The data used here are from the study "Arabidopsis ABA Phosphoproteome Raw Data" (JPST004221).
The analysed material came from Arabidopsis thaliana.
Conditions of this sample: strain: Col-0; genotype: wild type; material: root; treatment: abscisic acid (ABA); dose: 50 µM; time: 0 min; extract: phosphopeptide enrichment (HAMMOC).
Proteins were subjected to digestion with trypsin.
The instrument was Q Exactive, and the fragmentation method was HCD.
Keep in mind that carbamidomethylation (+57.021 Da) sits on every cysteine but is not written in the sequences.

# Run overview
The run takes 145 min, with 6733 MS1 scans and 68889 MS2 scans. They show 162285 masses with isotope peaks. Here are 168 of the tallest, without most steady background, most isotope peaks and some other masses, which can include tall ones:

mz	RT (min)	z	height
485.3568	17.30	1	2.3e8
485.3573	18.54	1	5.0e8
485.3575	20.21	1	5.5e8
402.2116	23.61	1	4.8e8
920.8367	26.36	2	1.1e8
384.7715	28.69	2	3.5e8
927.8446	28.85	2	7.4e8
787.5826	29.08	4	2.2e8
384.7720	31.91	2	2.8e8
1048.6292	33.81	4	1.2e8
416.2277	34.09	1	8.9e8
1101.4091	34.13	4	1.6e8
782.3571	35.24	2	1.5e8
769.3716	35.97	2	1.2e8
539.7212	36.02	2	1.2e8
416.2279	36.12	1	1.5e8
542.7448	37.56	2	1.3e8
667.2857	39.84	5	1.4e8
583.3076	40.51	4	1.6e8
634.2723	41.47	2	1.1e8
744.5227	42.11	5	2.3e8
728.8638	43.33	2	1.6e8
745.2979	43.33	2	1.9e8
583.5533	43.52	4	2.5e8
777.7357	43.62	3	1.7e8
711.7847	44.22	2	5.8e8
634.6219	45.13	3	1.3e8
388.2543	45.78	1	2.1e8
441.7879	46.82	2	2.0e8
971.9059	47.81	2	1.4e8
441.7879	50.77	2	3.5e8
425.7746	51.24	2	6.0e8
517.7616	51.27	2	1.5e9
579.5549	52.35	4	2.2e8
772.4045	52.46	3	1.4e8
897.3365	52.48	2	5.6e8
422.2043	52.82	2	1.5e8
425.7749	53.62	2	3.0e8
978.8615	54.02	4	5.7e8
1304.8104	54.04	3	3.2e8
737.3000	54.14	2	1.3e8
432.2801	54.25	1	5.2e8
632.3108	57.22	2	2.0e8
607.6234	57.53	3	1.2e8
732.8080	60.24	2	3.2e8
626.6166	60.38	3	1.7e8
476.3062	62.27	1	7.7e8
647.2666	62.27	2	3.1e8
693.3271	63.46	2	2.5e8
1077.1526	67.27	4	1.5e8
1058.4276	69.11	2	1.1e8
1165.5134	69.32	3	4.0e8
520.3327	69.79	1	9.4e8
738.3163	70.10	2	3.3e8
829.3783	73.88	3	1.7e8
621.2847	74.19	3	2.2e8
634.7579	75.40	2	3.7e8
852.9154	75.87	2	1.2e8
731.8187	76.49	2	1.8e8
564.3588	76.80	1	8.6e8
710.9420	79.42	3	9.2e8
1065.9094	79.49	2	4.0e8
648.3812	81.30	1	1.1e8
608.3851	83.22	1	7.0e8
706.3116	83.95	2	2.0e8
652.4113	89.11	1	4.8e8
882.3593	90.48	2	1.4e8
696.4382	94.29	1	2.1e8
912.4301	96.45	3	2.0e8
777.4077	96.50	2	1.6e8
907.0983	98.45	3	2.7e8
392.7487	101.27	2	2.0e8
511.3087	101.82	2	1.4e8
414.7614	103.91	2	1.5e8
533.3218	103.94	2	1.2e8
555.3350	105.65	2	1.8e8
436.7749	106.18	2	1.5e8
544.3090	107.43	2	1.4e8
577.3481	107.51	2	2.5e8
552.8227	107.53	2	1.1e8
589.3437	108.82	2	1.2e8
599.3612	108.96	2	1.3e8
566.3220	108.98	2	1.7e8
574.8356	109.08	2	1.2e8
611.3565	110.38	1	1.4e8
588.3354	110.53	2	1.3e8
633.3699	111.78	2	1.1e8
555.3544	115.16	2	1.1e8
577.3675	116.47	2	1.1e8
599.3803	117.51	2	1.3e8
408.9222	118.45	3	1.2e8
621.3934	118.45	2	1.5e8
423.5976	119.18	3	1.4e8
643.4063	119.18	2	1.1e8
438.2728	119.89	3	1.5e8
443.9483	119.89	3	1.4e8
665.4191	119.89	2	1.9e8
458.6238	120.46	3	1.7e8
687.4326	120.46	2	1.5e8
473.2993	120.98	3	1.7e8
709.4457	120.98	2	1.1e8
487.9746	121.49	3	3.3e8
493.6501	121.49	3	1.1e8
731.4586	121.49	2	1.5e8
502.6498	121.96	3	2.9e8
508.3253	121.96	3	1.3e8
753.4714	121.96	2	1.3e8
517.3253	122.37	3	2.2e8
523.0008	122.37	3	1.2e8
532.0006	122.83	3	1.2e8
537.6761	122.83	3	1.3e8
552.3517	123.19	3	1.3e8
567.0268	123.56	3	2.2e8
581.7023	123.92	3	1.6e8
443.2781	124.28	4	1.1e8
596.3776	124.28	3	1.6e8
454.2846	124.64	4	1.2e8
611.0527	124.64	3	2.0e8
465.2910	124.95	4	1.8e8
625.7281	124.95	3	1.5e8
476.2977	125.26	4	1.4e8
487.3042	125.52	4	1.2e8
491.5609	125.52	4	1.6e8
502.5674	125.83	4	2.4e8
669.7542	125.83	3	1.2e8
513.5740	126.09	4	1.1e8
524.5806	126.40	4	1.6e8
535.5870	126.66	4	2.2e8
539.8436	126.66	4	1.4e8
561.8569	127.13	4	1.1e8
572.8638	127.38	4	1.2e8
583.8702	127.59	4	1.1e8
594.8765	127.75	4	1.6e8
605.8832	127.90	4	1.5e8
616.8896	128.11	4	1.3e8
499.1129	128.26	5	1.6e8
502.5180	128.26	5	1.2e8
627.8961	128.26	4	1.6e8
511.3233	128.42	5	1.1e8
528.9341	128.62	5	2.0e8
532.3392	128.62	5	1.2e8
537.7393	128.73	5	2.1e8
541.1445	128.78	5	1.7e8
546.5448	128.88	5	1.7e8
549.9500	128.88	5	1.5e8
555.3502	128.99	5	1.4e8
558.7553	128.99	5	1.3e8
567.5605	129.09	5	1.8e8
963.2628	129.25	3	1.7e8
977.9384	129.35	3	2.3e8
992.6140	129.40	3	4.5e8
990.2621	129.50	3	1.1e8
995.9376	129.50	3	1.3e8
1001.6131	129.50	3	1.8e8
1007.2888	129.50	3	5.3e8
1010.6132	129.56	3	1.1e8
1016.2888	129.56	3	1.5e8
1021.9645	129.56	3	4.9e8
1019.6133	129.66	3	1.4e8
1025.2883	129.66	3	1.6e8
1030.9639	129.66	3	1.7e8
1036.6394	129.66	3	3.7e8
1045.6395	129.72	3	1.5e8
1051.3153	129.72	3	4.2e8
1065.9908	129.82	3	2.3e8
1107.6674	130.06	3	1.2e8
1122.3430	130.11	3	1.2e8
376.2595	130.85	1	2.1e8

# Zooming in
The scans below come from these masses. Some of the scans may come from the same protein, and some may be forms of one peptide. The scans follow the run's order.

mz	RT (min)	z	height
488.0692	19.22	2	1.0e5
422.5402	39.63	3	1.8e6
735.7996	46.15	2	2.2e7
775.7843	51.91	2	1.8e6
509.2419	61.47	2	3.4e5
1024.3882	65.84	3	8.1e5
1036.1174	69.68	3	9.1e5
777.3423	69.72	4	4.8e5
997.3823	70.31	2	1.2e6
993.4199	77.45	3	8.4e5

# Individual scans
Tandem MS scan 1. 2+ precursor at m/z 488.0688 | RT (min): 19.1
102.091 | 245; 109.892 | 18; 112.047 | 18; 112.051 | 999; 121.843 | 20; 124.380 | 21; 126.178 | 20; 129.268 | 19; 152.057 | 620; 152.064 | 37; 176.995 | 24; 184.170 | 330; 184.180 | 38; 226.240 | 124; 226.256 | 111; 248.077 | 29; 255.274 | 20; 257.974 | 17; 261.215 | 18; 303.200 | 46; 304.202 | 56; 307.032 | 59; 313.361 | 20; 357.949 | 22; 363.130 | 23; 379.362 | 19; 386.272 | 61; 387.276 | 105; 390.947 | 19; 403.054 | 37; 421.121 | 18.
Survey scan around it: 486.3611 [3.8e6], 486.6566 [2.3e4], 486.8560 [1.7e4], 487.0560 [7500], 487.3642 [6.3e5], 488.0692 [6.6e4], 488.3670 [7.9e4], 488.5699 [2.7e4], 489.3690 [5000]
Peak labels: no ion series assigned
Hits: unidentified

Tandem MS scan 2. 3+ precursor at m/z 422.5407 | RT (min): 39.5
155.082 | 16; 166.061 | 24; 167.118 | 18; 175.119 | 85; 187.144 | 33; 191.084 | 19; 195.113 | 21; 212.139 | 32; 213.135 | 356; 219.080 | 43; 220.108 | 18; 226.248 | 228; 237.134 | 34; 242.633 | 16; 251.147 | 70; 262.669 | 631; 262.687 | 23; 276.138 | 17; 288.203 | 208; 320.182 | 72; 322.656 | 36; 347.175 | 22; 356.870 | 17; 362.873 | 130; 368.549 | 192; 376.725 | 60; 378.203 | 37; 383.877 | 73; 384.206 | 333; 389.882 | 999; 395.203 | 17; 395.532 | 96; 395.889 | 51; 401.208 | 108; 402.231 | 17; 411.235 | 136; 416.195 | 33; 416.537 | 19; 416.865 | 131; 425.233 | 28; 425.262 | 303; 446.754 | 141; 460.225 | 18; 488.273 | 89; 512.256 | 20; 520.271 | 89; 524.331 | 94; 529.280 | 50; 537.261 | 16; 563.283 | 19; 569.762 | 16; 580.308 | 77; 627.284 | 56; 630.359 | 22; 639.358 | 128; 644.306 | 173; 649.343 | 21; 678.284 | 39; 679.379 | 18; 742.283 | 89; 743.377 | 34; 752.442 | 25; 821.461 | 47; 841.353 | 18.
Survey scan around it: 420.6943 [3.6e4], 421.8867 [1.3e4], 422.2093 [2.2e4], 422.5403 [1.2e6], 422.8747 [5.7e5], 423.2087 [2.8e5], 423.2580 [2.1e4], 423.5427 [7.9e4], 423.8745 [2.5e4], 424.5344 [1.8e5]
Peak labels: no ion series assigned
Hits: no confident match

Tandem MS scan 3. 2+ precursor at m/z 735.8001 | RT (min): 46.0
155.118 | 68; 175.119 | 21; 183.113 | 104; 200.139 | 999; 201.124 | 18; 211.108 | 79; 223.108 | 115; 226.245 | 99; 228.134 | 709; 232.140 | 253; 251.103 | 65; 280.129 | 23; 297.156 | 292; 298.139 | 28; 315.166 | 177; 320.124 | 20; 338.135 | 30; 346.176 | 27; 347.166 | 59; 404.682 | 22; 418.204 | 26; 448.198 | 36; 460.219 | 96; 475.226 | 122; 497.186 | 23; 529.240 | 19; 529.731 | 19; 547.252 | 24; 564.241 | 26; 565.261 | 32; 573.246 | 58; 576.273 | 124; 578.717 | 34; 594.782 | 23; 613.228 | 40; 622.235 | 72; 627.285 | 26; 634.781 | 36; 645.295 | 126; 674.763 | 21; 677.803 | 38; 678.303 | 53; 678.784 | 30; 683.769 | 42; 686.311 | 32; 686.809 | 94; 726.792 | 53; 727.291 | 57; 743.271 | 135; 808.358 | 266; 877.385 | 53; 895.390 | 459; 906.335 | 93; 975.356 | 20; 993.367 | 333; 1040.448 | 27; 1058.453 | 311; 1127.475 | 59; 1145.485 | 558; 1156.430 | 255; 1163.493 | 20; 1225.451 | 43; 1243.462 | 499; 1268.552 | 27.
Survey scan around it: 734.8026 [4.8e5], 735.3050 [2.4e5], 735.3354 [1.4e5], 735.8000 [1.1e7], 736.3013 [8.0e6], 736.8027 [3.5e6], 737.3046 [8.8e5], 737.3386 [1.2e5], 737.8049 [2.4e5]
Peak labels: 175.119 y1, 183.113 int(LS-H2O), 200.139 a2, 201.124 int(LS), 211.108 b2-NH3, 223.108 int(SY-CO), 228.134 b2, 232.140 y2, 251.103 int(SY), 280.129 y6-NH3 2+, 297.156 b3-H2O, 298.139 b3-NH3, 315.166 b3, 320.124 int(SYS-H2O), 338.135 int(SYS), 347.166 y3, 404.682 y8-H3PO4 2+, 418.204 y4, 448.198 y9-H3PO4 2+, 460.219 b4-H2O, 475.226 y5, 497.186 y9 2+, 529.731 y10-H3PO4 2+, 547.252 b5-H2O, 565.261 b5, 573.246 y11-H3PO4 2+, 576.273 y6, 578.717 y10 2+, 613.228 y11-H2O 2+, 622.235 y11 2+, 645.295 y7-H3PO4, 686.809 precursor-H3PO4 2+, 726.792 precursor-H2O 2+, 727.291 precursor-NH3 2+, 743.271 y7, 808.358 y8-H3PO4, 895.390 y9-H3PO4, 906.335 y8, 975.356 y9-H2O, 993.367 y9, 1058.453 y10-H3PO4, 1145.485 y11-H3PO4, 1156.430 y10, 1225.451 y11-H2O, 1243.462 y11
Hits: {"NLSYSYS[+79.9663]TGADGR": "99%"}

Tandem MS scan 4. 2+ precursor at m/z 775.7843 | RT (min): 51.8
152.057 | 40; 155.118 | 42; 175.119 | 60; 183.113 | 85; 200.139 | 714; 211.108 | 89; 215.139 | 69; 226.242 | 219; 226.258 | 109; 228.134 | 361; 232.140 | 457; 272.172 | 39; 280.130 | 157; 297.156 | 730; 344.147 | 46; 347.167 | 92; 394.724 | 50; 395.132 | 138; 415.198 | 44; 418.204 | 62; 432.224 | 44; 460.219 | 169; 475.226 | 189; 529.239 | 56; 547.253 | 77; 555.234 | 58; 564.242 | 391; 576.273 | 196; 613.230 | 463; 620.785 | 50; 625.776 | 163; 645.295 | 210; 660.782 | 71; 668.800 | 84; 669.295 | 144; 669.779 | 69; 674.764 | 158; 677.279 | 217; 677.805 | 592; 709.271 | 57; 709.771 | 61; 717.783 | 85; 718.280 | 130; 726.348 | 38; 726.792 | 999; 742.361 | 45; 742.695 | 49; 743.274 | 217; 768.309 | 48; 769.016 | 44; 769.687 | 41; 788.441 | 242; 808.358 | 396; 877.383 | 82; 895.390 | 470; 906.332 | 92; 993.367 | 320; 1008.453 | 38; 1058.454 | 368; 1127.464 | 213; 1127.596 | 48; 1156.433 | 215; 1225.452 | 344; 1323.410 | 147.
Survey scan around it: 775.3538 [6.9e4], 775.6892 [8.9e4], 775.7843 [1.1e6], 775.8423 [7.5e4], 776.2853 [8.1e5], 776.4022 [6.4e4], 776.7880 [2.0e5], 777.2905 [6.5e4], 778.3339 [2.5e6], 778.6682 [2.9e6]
Against scan 3, this peptide measures about 79.97 Da heavier. Recurring here: scan 3's y3, y4, y5, y6, y7, y8, y9 and y10. Moved by the same mass: scan 3's b3 to 395.132.
Peak labels: 175.119 y1, 200.139 a2, 211.108 b2-NH3, 228.134 b2, 232.140 y2, 280.130 y6-NH3 2+, 297.156 b3-H3PO4, 347.167 y3, 395.132 b3, 418.204 y4, 460.219 b4-H3PO4, 475.226 y5, 547.253 b5-H3PO4, 576.273 y6, 613.230 y11-H3PO4 2+, 645.295 y7-H3PO4, 726.792 precursor-H3PO4 2+, 743.274 y7, 808.358 y8-H3PO4, 895.390 y9-H3PO4, 906.332 y8, 993.367 y9, 1058.454 y10-H3PO4, 1156.433 y10, 1225.452 y11-H3PO4
Hits: {"NLS[+79.9663]YSYS[+79.9663]TGADGR": "98%"}

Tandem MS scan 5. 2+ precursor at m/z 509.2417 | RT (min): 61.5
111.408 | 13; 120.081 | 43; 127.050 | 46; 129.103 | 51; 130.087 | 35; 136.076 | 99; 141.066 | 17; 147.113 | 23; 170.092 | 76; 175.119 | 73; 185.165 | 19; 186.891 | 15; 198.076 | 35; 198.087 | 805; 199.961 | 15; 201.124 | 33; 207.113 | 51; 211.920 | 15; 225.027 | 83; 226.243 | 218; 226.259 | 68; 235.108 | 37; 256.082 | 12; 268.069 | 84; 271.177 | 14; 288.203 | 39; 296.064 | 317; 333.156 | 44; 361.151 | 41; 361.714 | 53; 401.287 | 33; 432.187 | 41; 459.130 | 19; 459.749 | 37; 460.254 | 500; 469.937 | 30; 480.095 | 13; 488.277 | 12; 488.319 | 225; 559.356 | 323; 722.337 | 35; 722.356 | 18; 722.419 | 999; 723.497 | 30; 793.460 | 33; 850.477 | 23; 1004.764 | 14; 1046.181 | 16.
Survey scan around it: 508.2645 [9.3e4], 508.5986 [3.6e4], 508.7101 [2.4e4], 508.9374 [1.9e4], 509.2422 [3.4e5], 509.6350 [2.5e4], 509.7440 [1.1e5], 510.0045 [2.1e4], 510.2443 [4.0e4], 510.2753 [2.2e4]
Peak labels: 127.050 b2-H3PO4, 136.076 immonium Y, 175.119 y1, 198.087 b3-H3PO4, 201.124 int(SL), 207.113 int(AY-CO), 225.027 b2, 235.108 int(AY), 268.069 a3, 271.177 y2-NH3, 288.203 y2, 296.064 b3, 361.151 b4-H3PO4, 361.714 y6 2+, 401.287 y3, 432.187 b5-H3PO4, 459.130 b4, 460.254 precursor-H3PO4 2+, 488.319 y4, 559.356 y5, 722.419 y6, 793.460 y7, 850.477 y8
Hits: {"S[+79.9663]GAYASLIR": "99%"}

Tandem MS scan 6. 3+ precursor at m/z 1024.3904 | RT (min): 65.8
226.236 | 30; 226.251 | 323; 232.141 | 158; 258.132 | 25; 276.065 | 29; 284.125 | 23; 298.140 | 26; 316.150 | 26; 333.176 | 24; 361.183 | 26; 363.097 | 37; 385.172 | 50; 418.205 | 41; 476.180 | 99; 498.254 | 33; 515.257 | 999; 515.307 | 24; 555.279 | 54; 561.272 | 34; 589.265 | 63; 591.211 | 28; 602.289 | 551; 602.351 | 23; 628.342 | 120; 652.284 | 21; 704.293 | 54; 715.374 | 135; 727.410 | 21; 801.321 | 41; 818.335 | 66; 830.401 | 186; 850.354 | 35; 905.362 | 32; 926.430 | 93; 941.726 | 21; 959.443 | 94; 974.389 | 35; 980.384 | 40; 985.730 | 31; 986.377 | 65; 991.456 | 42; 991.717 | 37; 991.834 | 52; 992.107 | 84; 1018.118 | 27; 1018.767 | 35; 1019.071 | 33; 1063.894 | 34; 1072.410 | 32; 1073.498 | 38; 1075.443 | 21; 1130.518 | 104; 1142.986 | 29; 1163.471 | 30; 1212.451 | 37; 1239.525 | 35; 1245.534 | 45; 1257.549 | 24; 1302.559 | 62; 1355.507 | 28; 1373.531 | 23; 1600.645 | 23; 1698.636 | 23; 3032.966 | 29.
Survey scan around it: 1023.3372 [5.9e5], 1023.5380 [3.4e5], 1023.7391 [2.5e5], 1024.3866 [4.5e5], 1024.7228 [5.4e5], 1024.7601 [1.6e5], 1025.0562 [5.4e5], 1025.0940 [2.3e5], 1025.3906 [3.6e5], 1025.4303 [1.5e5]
Peak labels: 232.141 y2, 258.132 y5 2+, 276.065 int(DC), 284.125 int(PGE), 298.140 b3-H2O, 316.150 b3, 361.183 y3, 363.097 int(SDC), 418.205 y4, 476.180 b4, 515.257 y5, 561.272 a5, 589.265 b5, 602.289 y6, 704.293 b6, 715.374 y7, 818.335 b7, 830.401 y8, 850.354 y17-H3PO4 2+, 905.362 b8, 959.443 y9, 974.389 b9-H3PO4, 1075.443 b10-H3PO4, 1130.518 y11, 1245.534 y12, 1302.559 y13, 1373.531 b12, 1600.645 y16-H3PO4, 1698.636 y16
Hits: {"ISDCIDNSS[+79.9663]TTVS[+79.9663]DNGDGNEDLSPGEGR": "65%", "ISDCIDNSST[+79.9663]TVS[+79.9663]DNGDGNEDLSPGEGR": "20%", "ISDCIDNSSTT[+79.9663]VS[+79.9663]DNGDGNEDLSPGEGR": "5%", "ISDCIDNS[+79.9663]STTVS[+79.9663]DNGDGNEDLSPGEGR": "5%"}
Same sequence; the site is what is uncertain.

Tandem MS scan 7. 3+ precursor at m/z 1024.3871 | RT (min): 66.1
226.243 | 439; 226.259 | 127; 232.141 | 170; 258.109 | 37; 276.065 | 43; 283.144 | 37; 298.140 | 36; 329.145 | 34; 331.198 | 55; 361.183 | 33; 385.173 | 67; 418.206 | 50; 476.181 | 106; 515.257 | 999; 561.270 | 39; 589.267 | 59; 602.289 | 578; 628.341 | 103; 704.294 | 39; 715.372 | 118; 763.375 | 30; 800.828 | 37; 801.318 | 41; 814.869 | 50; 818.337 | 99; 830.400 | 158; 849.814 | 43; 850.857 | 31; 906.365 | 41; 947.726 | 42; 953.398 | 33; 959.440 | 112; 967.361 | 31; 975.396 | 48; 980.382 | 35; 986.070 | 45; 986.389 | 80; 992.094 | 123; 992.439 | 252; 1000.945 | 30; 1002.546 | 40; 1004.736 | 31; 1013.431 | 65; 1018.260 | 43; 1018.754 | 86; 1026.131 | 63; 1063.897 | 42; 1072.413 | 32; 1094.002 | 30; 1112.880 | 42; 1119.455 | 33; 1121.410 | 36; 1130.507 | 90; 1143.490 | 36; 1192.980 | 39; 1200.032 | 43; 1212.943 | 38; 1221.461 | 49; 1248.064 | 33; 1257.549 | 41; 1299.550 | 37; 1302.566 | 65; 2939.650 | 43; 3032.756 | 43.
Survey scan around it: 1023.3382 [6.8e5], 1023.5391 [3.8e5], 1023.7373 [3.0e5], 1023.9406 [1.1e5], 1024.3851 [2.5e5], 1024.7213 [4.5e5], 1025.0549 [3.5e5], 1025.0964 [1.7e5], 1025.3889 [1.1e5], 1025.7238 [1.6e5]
Peak labels: 232.141 y2, 276.065 int(DC), 298.140 b3-H2O, 361.183 y3, 418.206 y4, 476.181 b4, 515.257 y5, 561.270 a5, 589.267 b5, 602.289 y6, 704.294 b6, 715.372 y7, 800.828 y16-H3PO4 2+, 801.318 b7-NH3, 818.337 b7, 830.400 y8, 849.814 y16 2+, 959.440 y9, 1130.507 y11, 1302.566 y13
Hits: {"ISDCIDNSS[+79.9663]TTVS[+79.9663]DNGDGNEDLSPGEGR": "40%", "ISDCIDNS[+79.9663]STTVS[+79.9663]DNGDGNEDLSPGEGR": "30%", "ISDCIDNSST[+79.9663]TVS[+79.9663]DNGDGNEDLSPGEGR": "15%", "ISDCIDNSSTT[+79.9663]VS[+79.9663]DNGDGNEDLSPGEGR": "10%"}
Same sequence; the site is what is uncertain.

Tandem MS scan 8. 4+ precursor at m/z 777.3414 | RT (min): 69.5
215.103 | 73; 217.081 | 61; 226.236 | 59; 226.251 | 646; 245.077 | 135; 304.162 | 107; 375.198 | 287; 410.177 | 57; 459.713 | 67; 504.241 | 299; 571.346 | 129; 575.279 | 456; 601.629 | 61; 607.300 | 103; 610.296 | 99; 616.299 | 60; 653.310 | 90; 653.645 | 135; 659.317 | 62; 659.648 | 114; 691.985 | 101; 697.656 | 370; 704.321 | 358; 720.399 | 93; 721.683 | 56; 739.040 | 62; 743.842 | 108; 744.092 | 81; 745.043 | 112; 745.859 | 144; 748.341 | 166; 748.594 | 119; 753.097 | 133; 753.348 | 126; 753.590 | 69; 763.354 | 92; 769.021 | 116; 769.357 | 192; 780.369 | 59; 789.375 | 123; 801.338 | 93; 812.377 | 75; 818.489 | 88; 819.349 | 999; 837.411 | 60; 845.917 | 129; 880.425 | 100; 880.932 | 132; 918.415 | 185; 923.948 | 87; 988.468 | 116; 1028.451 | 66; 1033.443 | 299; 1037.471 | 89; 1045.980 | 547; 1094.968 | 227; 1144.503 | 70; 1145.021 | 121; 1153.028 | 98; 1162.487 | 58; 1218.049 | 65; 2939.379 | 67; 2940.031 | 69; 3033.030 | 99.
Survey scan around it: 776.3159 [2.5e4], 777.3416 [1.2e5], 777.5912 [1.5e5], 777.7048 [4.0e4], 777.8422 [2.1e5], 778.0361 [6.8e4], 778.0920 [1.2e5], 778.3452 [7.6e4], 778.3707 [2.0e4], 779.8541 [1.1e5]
Peak labels: 215.103 int(DV), 217.081 int(SE), 245.077 int(ED), 304.162 y2, 375.198 y3, 410.177 y7 2+, 459.713 y8 2+, 504.241 y4, 571.346 b5, 575.279 y5, 704.321 y6, 745.859 b13 2+, 780.369 b14-H2O 2+, 789.375 b14 2+, 801.338 y7-H2O, 819.349 y7, 837.411 b15-NH3 2+, 845.917 b15 2+, 880.425 b16-H3PO4 2+, 880.932 b16-H3PO4 2+ isotope, 918.415 y8, 923.948 b17-H3PO4 2+, 988.468 b18-H3PO4 2+, 1028.451 b18-H2O 2+, 1033.443 y9, 1045.980 b19-H3PO4 2+, 1094.968 b19 2+, 1144.503 b20 2+, 1153.028 b21-H3PO4 2+, 1162.487 y10
Hits: {"KSEIIGNQDKDFDSIS[+79.9663]SEDVDEAEAER": "75%", "KSEIIGNQDKDFDSISS[+79.9663]EDVDEAEAER": "15%"}
Same sequence; the site is what is uncertain.

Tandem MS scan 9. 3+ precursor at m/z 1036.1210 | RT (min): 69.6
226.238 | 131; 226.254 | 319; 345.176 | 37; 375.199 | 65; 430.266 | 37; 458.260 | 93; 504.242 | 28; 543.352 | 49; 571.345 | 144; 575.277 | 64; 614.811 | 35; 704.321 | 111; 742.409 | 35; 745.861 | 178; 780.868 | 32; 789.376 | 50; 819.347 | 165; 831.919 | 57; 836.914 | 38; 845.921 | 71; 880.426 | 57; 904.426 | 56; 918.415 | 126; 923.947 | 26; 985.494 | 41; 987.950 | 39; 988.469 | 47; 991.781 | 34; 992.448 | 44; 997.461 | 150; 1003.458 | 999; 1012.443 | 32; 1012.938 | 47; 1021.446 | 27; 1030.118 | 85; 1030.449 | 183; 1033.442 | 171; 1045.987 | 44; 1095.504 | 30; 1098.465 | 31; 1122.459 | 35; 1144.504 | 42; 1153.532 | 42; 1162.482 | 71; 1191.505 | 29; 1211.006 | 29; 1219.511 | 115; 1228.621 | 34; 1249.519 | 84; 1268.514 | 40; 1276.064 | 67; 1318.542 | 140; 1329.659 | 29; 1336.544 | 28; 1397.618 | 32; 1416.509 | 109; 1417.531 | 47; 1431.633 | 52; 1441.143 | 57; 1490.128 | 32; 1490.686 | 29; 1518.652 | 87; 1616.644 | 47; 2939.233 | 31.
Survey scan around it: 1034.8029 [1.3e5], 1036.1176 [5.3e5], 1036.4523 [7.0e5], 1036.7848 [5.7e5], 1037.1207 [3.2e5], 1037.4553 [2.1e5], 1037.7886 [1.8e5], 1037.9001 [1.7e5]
Peak labels: 345.176 b3, 375.199 y3, 430.266 a4, 458.260 b4, 504.242 y4, 543.352 a5, 571.345 b5, 575.277 y5, 614.811 b11 2+, 704.321 y6, 742.409 b7, 745.861 b13 2+, 780.868 b14-NH3 2+, 789.376 b14 2+, 819.347 y7, 836.914 b15-H2O 2+, 845.921 b15 2+, 880.426 b16-H3PO4 2+, 918.415 y8, 923.947 b17-H3PO4 2+, 985.494 b9, 988.469 b18-H3PO4 2+, 1003.458 precursor-H3PO4 3+, 1012.443 y18-H3PO4 2+, 1012.938 y18-H3PO4 2+ isotope, 1030.118 precursor-H2O 3+, 1030.449 precursor-NH3 3+, 1033.442 y9, 1045.987 b19-H3PO4 2+, 1095.504 b20-H3PO4 2+, 1144.504 b20 2+, 1162.482 y10, 1219.511 y22-H3PO4 2+, 1228.621 b11, 1249.519 y11, 1268.514 y22 2+, 1276.064 y23-H3PO4 2+, 1318.542 y12-H3PO4, 1416.509 y12, 1431.633 y13-H3PO4, 1518.652 y14-H3PO4, 1616.644 y14
Hits: {"KSEIIGNQDKDFDSIS[+79.9663]SEDVDEAEAER": "98%"}

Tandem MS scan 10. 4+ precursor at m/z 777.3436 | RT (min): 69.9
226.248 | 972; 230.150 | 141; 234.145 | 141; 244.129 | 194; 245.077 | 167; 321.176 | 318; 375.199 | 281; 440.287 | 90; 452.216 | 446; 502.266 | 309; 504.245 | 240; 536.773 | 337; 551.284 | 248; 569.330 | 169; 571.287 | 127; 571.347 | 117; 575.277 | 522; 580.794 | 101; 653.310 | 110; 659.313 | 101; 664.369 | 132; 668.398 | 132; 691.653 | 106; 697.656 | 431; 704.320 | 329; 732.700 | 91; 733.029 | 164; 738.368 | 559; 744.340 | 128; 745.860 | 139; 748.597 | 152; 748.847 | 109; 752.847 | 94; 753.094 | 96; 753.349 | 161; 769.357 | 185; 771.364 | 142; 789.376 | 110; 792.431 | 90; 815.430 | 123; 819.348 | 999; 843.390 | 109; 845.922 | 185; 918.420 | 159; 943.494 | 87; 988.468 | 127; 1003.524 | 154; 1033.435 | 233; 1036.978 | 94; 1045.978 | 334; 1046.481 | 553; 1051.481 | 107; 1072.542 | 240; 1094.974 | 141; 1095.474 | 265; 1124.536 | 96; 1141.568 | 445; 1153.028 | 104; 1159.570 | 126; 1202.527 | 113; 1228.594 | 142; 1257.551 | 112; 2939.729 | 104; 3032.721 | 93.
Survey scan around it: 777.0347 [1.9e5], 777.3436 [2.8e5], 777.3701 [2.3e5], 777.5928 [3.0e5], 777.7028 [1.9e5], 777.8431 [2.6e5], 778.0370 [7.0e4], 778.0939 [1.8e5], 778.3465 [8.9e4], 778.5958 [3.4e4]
Same neutral mass as scan 9, at another charge and at about the same time. Recurring here: that scan's b15 2+, y3, y4, y5, y6, y7, y8 and y9.
Peak labels: 375.199 y3, 504.245 y4, 571.347 b5, 575.277 y5, 704.320 y6, 745.860 b13 2+, 752.847 precursor-H3PO4 4+, 753.094 precursor-H3PO4 4+ isotope, 753.349 precursor-H3PO4 4+ 2nd isotope, 789.376 b14 2+, 819.348 y7, 845.922 b15 2+, 918.420 y8, 988.468 b18-H3PO4 2+, 1033.435 y9, 1045.978 b19-H3PO4 2+, 1046.481 b19-H3PO4 2+ isotope, 1094.974 b19 2+, 1095.474 b19 2+ isotope, 1153.028 b21-H3PO4 2+
Hits: {"KSEIIGNQDKDFDSIS[+79.9663]SEDVDEAEAER": "55%", "KSEIIGNQDKDFDSISS[+79.9663]EDVDEAEAER": "35%"}
Same sequence; the site is what is uncertain.

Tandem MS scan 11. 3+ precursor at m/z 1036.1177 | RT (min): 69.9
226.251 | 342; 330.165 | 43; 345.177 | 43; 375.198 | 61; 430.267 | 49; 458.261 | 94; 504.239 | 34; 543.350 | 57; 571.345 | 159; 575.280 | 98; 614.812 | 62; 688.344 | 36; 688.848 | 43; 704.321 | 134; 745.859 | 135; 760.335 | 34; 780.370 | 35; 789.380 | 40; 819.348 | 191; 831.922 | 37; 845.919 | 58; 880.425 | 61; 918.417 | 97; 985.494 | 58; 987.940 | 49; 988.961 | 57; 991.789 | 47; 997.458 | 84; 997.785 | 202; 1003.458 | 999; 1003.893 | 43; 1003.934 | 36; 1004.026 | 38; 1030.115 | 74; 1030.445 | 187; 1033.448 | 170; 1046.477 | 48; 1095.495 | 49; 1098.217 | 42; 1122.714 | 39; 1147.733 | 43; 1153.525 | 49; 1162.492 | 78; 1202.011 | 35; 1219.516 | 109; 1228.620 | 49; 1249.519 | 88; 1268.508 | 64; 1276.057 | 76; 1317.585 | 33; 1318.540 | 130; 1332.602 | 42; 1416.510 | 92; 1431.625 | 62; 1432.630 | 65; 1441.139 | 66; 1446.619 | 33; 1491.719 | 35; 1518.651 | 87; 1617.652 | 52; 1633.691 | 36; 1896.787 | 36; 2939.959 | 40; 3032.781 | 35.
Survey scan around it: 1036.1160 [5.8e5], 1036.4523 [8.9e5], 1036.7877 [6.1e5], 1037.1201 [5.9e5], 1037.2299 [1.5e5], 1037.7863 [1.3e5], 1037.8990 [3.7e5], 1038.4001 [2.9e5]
The same precursor as scan 9 and at about the same time. Shared peaks include that scan's y6, y7, y8, y9, y10, y11, y12 and y22 2+.
Peak labels: 330.165 int(SEI), 345.177 b3, 375.198 y3, 430.267 a4, 458.261 b4, 504.239 y4, 543.350 a5, 571.345 b5, 575.280 y5, 614.812 b11 2+, 688.344 b12 2+, 688.848 b12 2+ isotope, 704.321 y6, 745.859 b13 2+, 780.370 b14-H2O 2+, 789.380 b14 2+, 819.348 y7, 845.919 b15 2+, 880.425 b16-H3PO4 2+, 918.417 y8, 985.494 b9, 1003.458 precursor-H3PO4 3+, 1030.115 precursor-H2O 3+, 1030.445 precursor-NH3 3+, 1033.448 y9, 1162.492 y10, 1202.011 b21 2+, 1219.516 y22-H3PO4 2+, 1228.620 b11, 1249.519 y11, 1268.508 y22 2+, 1276.057 y23-H3PO4 2+, 1317.585 b24-H3PO4 2+, 1318.540 y12-H3PO4, 1332.602 y24-H3PO4 2+, 1416.510 y12, 1431.625 y13-H3PO4, 1432.630 y13-H3PO4 isotope, 1518.651 y14-H3PO4, 1633.691 y15-H3PO4
Hits: {"KSEIIGNQDKDFDSIS[+79.9663]SEDVDEAEAER": "98%"}

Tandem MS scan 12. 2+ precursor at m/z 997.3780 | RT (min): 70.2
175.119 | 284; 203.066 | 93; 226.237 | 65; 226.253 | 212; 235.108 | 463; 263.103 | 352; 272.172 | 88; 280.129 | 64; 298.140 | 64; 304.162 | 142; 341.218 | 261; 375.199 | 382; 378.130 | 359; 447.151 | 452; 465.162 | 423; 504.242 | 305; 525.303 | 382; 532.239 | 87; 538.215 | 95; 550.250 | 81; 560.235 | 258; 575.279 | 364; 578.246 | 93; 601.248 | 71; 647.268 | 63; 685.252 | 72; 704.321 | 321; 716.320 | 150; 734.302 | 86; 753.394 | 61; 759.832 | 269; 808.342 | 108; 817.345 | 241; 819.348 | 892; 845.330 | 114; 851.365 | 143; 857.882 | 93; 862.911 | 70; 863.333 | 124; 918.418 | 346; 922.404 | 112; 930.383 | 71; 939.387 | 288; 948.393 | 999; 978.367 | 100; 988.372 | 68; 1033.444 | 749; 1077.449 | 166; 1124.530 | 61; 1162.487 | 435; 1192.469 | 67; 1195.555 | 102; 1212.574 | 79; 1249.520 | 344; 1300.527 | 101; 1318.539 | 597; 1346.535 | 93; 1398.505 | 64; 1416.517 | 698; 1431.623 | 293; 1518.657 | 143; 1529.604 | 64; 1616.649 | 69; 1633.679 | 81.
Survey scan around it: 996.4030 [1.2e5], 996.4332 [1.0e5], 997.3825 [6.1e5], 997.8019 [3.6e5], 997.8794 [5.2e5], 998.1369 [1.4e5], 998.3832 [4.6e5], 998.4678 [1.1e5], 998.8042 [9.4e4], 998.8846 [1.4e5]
Compared with scan 11, the neutral mass is about 1112.59 Da lighter. Shared peaks include that scan's y5, y6, y7, y8, y9, y10, y11 and y12.
Peak labels: 175.119 y1, 203.066 int(DS), 235.108 a2, 263.103 b2, 304.162 y2, 375.199 y3, 378.130 b3, 447.151 b4-H2O, 465.162 b4, 504.242 y4, 550.250 a5, 560.235 b5-H2O, 575.279 y5, 578.246 b5, 647.268 b6-H3PO4, 704.321 y6, 716.320 y13-H3PO4 2+, 734.302 b7-H3PO4, 759.832 y14-H3PO4 2+, 817.345 y15-H3PO4 2+, 819.348 y7, 918.418 y8, 948.393 precursor-H3PO4 2+, 978.367 b9-H3PO4, 988.372 precursor-H2O 2+, 1033.444 y9, 1162.487 y10, 1192.469 b11-H3PO4, 1249.520 y11, 1318.539 y12-H3PO4, 1398.505 y12-H2O, 1416.517 y12, 1431.623 y13-H3PO4, 1518.657 y14-H3PO4, 1529.604 y13, 1633.679 y15-H3PO4
Hits: {"DFDSIS[+79.9663]SEDVDEAEAER": "95%"}

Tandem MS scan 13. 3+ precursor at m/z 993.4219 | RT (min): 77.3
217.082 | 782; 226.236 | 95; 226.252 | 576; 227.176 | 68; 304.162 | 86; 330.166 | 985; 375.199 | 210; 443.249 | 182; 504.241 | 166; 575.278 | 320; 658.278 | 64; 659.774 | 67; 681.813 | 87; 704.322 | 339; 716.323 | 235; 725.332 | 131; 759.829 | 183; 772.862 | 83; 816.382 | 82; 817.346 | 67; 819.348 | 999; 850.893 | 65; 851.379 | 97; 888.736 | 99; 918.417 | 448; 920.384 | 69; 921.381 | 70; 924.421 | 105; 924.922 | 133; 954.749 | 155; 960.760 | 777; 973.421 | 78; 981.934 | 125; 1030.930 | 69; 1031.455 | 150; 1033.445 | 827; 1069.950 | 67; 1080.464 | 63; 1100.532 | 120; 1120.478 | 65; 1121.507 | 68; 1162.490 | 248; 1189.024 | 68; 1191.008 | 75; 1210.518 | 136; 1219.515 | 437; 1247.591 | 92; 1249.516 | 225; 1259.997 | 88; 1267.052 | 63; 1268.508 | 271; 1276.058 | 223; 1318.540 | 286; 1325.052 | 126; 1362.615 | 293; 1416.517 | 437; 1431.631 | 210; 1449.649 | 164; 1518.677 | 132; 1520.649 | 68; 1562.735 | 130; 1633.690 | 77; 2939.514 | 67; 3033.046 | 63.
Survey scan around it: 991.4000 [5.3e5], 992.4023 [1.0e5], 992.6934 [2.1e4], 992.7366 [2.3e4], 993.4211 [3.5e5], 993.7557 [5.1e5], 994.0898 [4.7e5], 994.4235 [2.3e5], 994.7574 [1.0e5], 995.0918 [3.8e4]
Compared with scan 11, this peptide measures about 128.09 Da lighter. Shared peaks include that scan's y6, y7, y8, y9, y10, y11, y12 and y22 2+. Moved by the same mass, divided by the ion's charge: scan 11's b4 to 330.166 (b3 here), b5 to 443.249 (b4 here), b11 to 1100.532 (b10 here), b13 2+ to 681.813 (b12 2+ here), b14 2+ to 725.332 (b13 2+ here).
Peak labels: 217.082 b2, 227.176 int(II), 304.162 y2, 330.166 b3, 375.199 y3, 443.249 b4, 504.241 y4, 575.278 y5, 659.774 y12-H3PO4 2+, 681.813 b12 2+, 704.322 y6, 716.323 b13-H2O 2+, 725.332 b13 2+, 759.829 y14-H3PO4 2+, 772.862 b14-H2O 2+, 816.382 b15-H3PO4 2+, 817.346 y15-H3PO4 2+, 819.348 y7, 918.417 y8, 924.421 b17-H3PO4 2+, 924.922 b17-H3PO4 2+ isotope, 960.760 precursor-H3PO4 3+, 981.934 b18-H3PO4 2+, 1030.930 b18 2+, 1033.445 y9, 1069.950 y19-H3PO4 2+, 1080.464 b19 2+, 1100.532 b10, 1162.490 y10, 1189.024 b22-H3PO4 2+, 1191.008 y21-H3PO4 2+, 1219.515 y22-H3PO4 2+, 1247.591 b11, 1249.516 y11, 1259.997 y22-NH3 2+, 1268.508 y22 2+, 1276.058 y23-H3PO4 2+, 1318.540 y12-H3PO4, 1325.052 y23 2+, 1362.615 b12, 1416.517 y12, 1431.631 b13-H2O, 1449.649 b13, 1562.735 b14, 1633.690 y15-H3PO4
Hits: {"SEIIGNQDKDFDSIS[+79.9663]SEDVDEAEAER": "90%", "SEIIGNQDKDFDSISS[+79.9663]EDVDEAEAER": "5%"}
Same sequence; the site is what is uncertain.

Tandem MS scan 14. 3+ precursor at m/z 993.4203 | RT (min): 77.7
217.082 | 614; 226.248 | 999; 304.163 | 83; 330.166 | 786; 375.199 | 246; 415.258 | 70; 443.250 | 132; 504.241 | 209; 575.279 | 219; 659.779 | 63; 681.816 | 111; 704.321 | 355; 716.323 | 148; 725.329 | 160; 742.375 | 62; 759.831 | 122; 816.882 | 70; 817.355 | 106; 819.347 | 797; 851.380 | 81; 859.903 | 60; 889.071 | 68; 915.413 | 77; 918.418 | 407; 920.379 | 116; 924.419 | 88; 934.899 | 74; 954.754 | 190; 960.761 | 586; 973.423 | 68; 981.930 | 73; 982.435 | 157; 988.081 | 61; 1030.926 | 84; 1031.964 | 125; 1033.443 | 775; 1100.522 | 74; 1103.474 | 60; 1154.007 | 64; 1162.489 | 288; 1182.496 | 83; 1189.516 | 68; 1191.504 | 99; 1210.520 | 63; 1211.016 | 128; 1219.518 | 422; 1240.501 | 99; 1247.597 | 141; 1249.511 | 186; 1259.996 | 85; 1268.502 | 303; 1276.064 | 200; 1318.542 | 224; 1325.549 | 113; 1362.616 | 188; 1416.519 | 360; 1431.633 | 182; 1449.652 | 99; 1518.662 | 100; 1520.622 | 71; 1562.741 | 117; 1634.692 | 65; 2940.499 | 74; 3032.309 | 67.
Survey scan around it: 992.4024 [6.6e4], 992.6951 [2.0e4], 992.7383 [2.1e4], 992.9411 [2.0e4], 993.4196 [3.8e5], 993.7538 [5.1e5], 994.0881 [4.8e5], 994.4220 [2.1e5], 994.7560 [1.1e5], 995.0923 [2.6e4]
Same precursor as scan 13 and at about the same time. Recurring here: scan 13's y6, y7, y8, y9, y10, y11, y12 and y22 2+.
Peak labels: 217.082 b2, 304.163 y2, 330.166 b3, 375.199 y3, 415.258 a4, 443.250 b4, 504.241 y4, 575.279 y5, 659.779 y12-H3PO4 2+, 681.816 b12 2+, 704.321 y6, 716.323 b13-H2O 2+, 725.329 b13 2+, 742.375 b7, 759.831 y14-H3PO4 2+, 817.355 y15-H3PO4 2+, 819.347 y7, 859.903 b16-H3PO4 2+, 918.418 y8, 924.419 b17-H3PO4 2+, 960.761 precursor-H3PO4 3+, 981.930 b18-H3PO4 2+, 982.435 b18-H3PO4 2+ isotope, 1030.926 b18 2+, 1033.443 y9, 1100.522 b10, 1162.489 y10, 1219.518 y22-H3PO4 2+, 1247.597 b11, 1249.511 y11, 1259.996 y22-NH3 2+, 1268.502 y22 2+, 1276.064 y23-H3PO4 2+, 1318.542 y12-H3PO4, 1362.616 b12, 1416.519 y12, 1431.633 b13-H2O, 1449.652 b13, 1518.662 y14-H3PO4, 1562.741 b14
Hits: {"SEIIGNQDKDFDSIS[+79.9663]SEDVDEAEAER": "75%", "SEIIGNQDKDFDSISS[+79.9663]EDVDEAEAER": "25%"}
Same sequence; the site is what is uncertain.

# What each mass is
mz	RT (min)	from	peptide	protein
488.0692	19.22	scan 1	no label	-
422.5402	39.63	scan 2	no label	-
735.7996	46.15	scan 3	NLSYSYS[+79.9663]TGADGR	ABCB19
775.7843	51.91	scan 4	NLS[+79.9663]YSYS[+79.9663]TGADGR	ABCB19
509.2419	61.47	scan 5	S[+79.9663]GAYASLIR	ABCB19
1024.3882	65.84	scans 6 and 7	ISDCIDNSS[+79.9663]TTVS[+79.9663]DNGDGNEDLSPGEGR (site uncertain)	PDV2
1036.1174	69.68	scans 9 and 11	KSEIIGNQDKDFDSIS[+79.9663]SEDVDEAEAER	PDV2
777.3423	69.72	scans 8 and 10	KSEIIGNQDKDFDSIS[+79.9663]SEDVDEAEAER (site uncertain)	PDV2
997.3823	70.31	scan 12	DFDSIS[+79.9663]SEDVDEAEAER	PDV2
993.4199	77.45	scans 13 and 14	SEIIGNQDKDFDSIS[+79.9663]SEDVDEAEAER (site uncertain)	PDV2

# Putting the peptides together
- Scans 3, 4 and 5: 2 peptides of ABC transporter B family member 19 (ABCB19, Q9LJX0). These scans cover residues 592-600 and 641-653 of its 1252 residues.
- Scans 6, 7, 8, 9, 10, 11, 12, 13 and 14: 4 peptides of Plastid division protein PDV2 (PDV2, Q9XII1). These scans cover residues 21-75 of its 307 residues.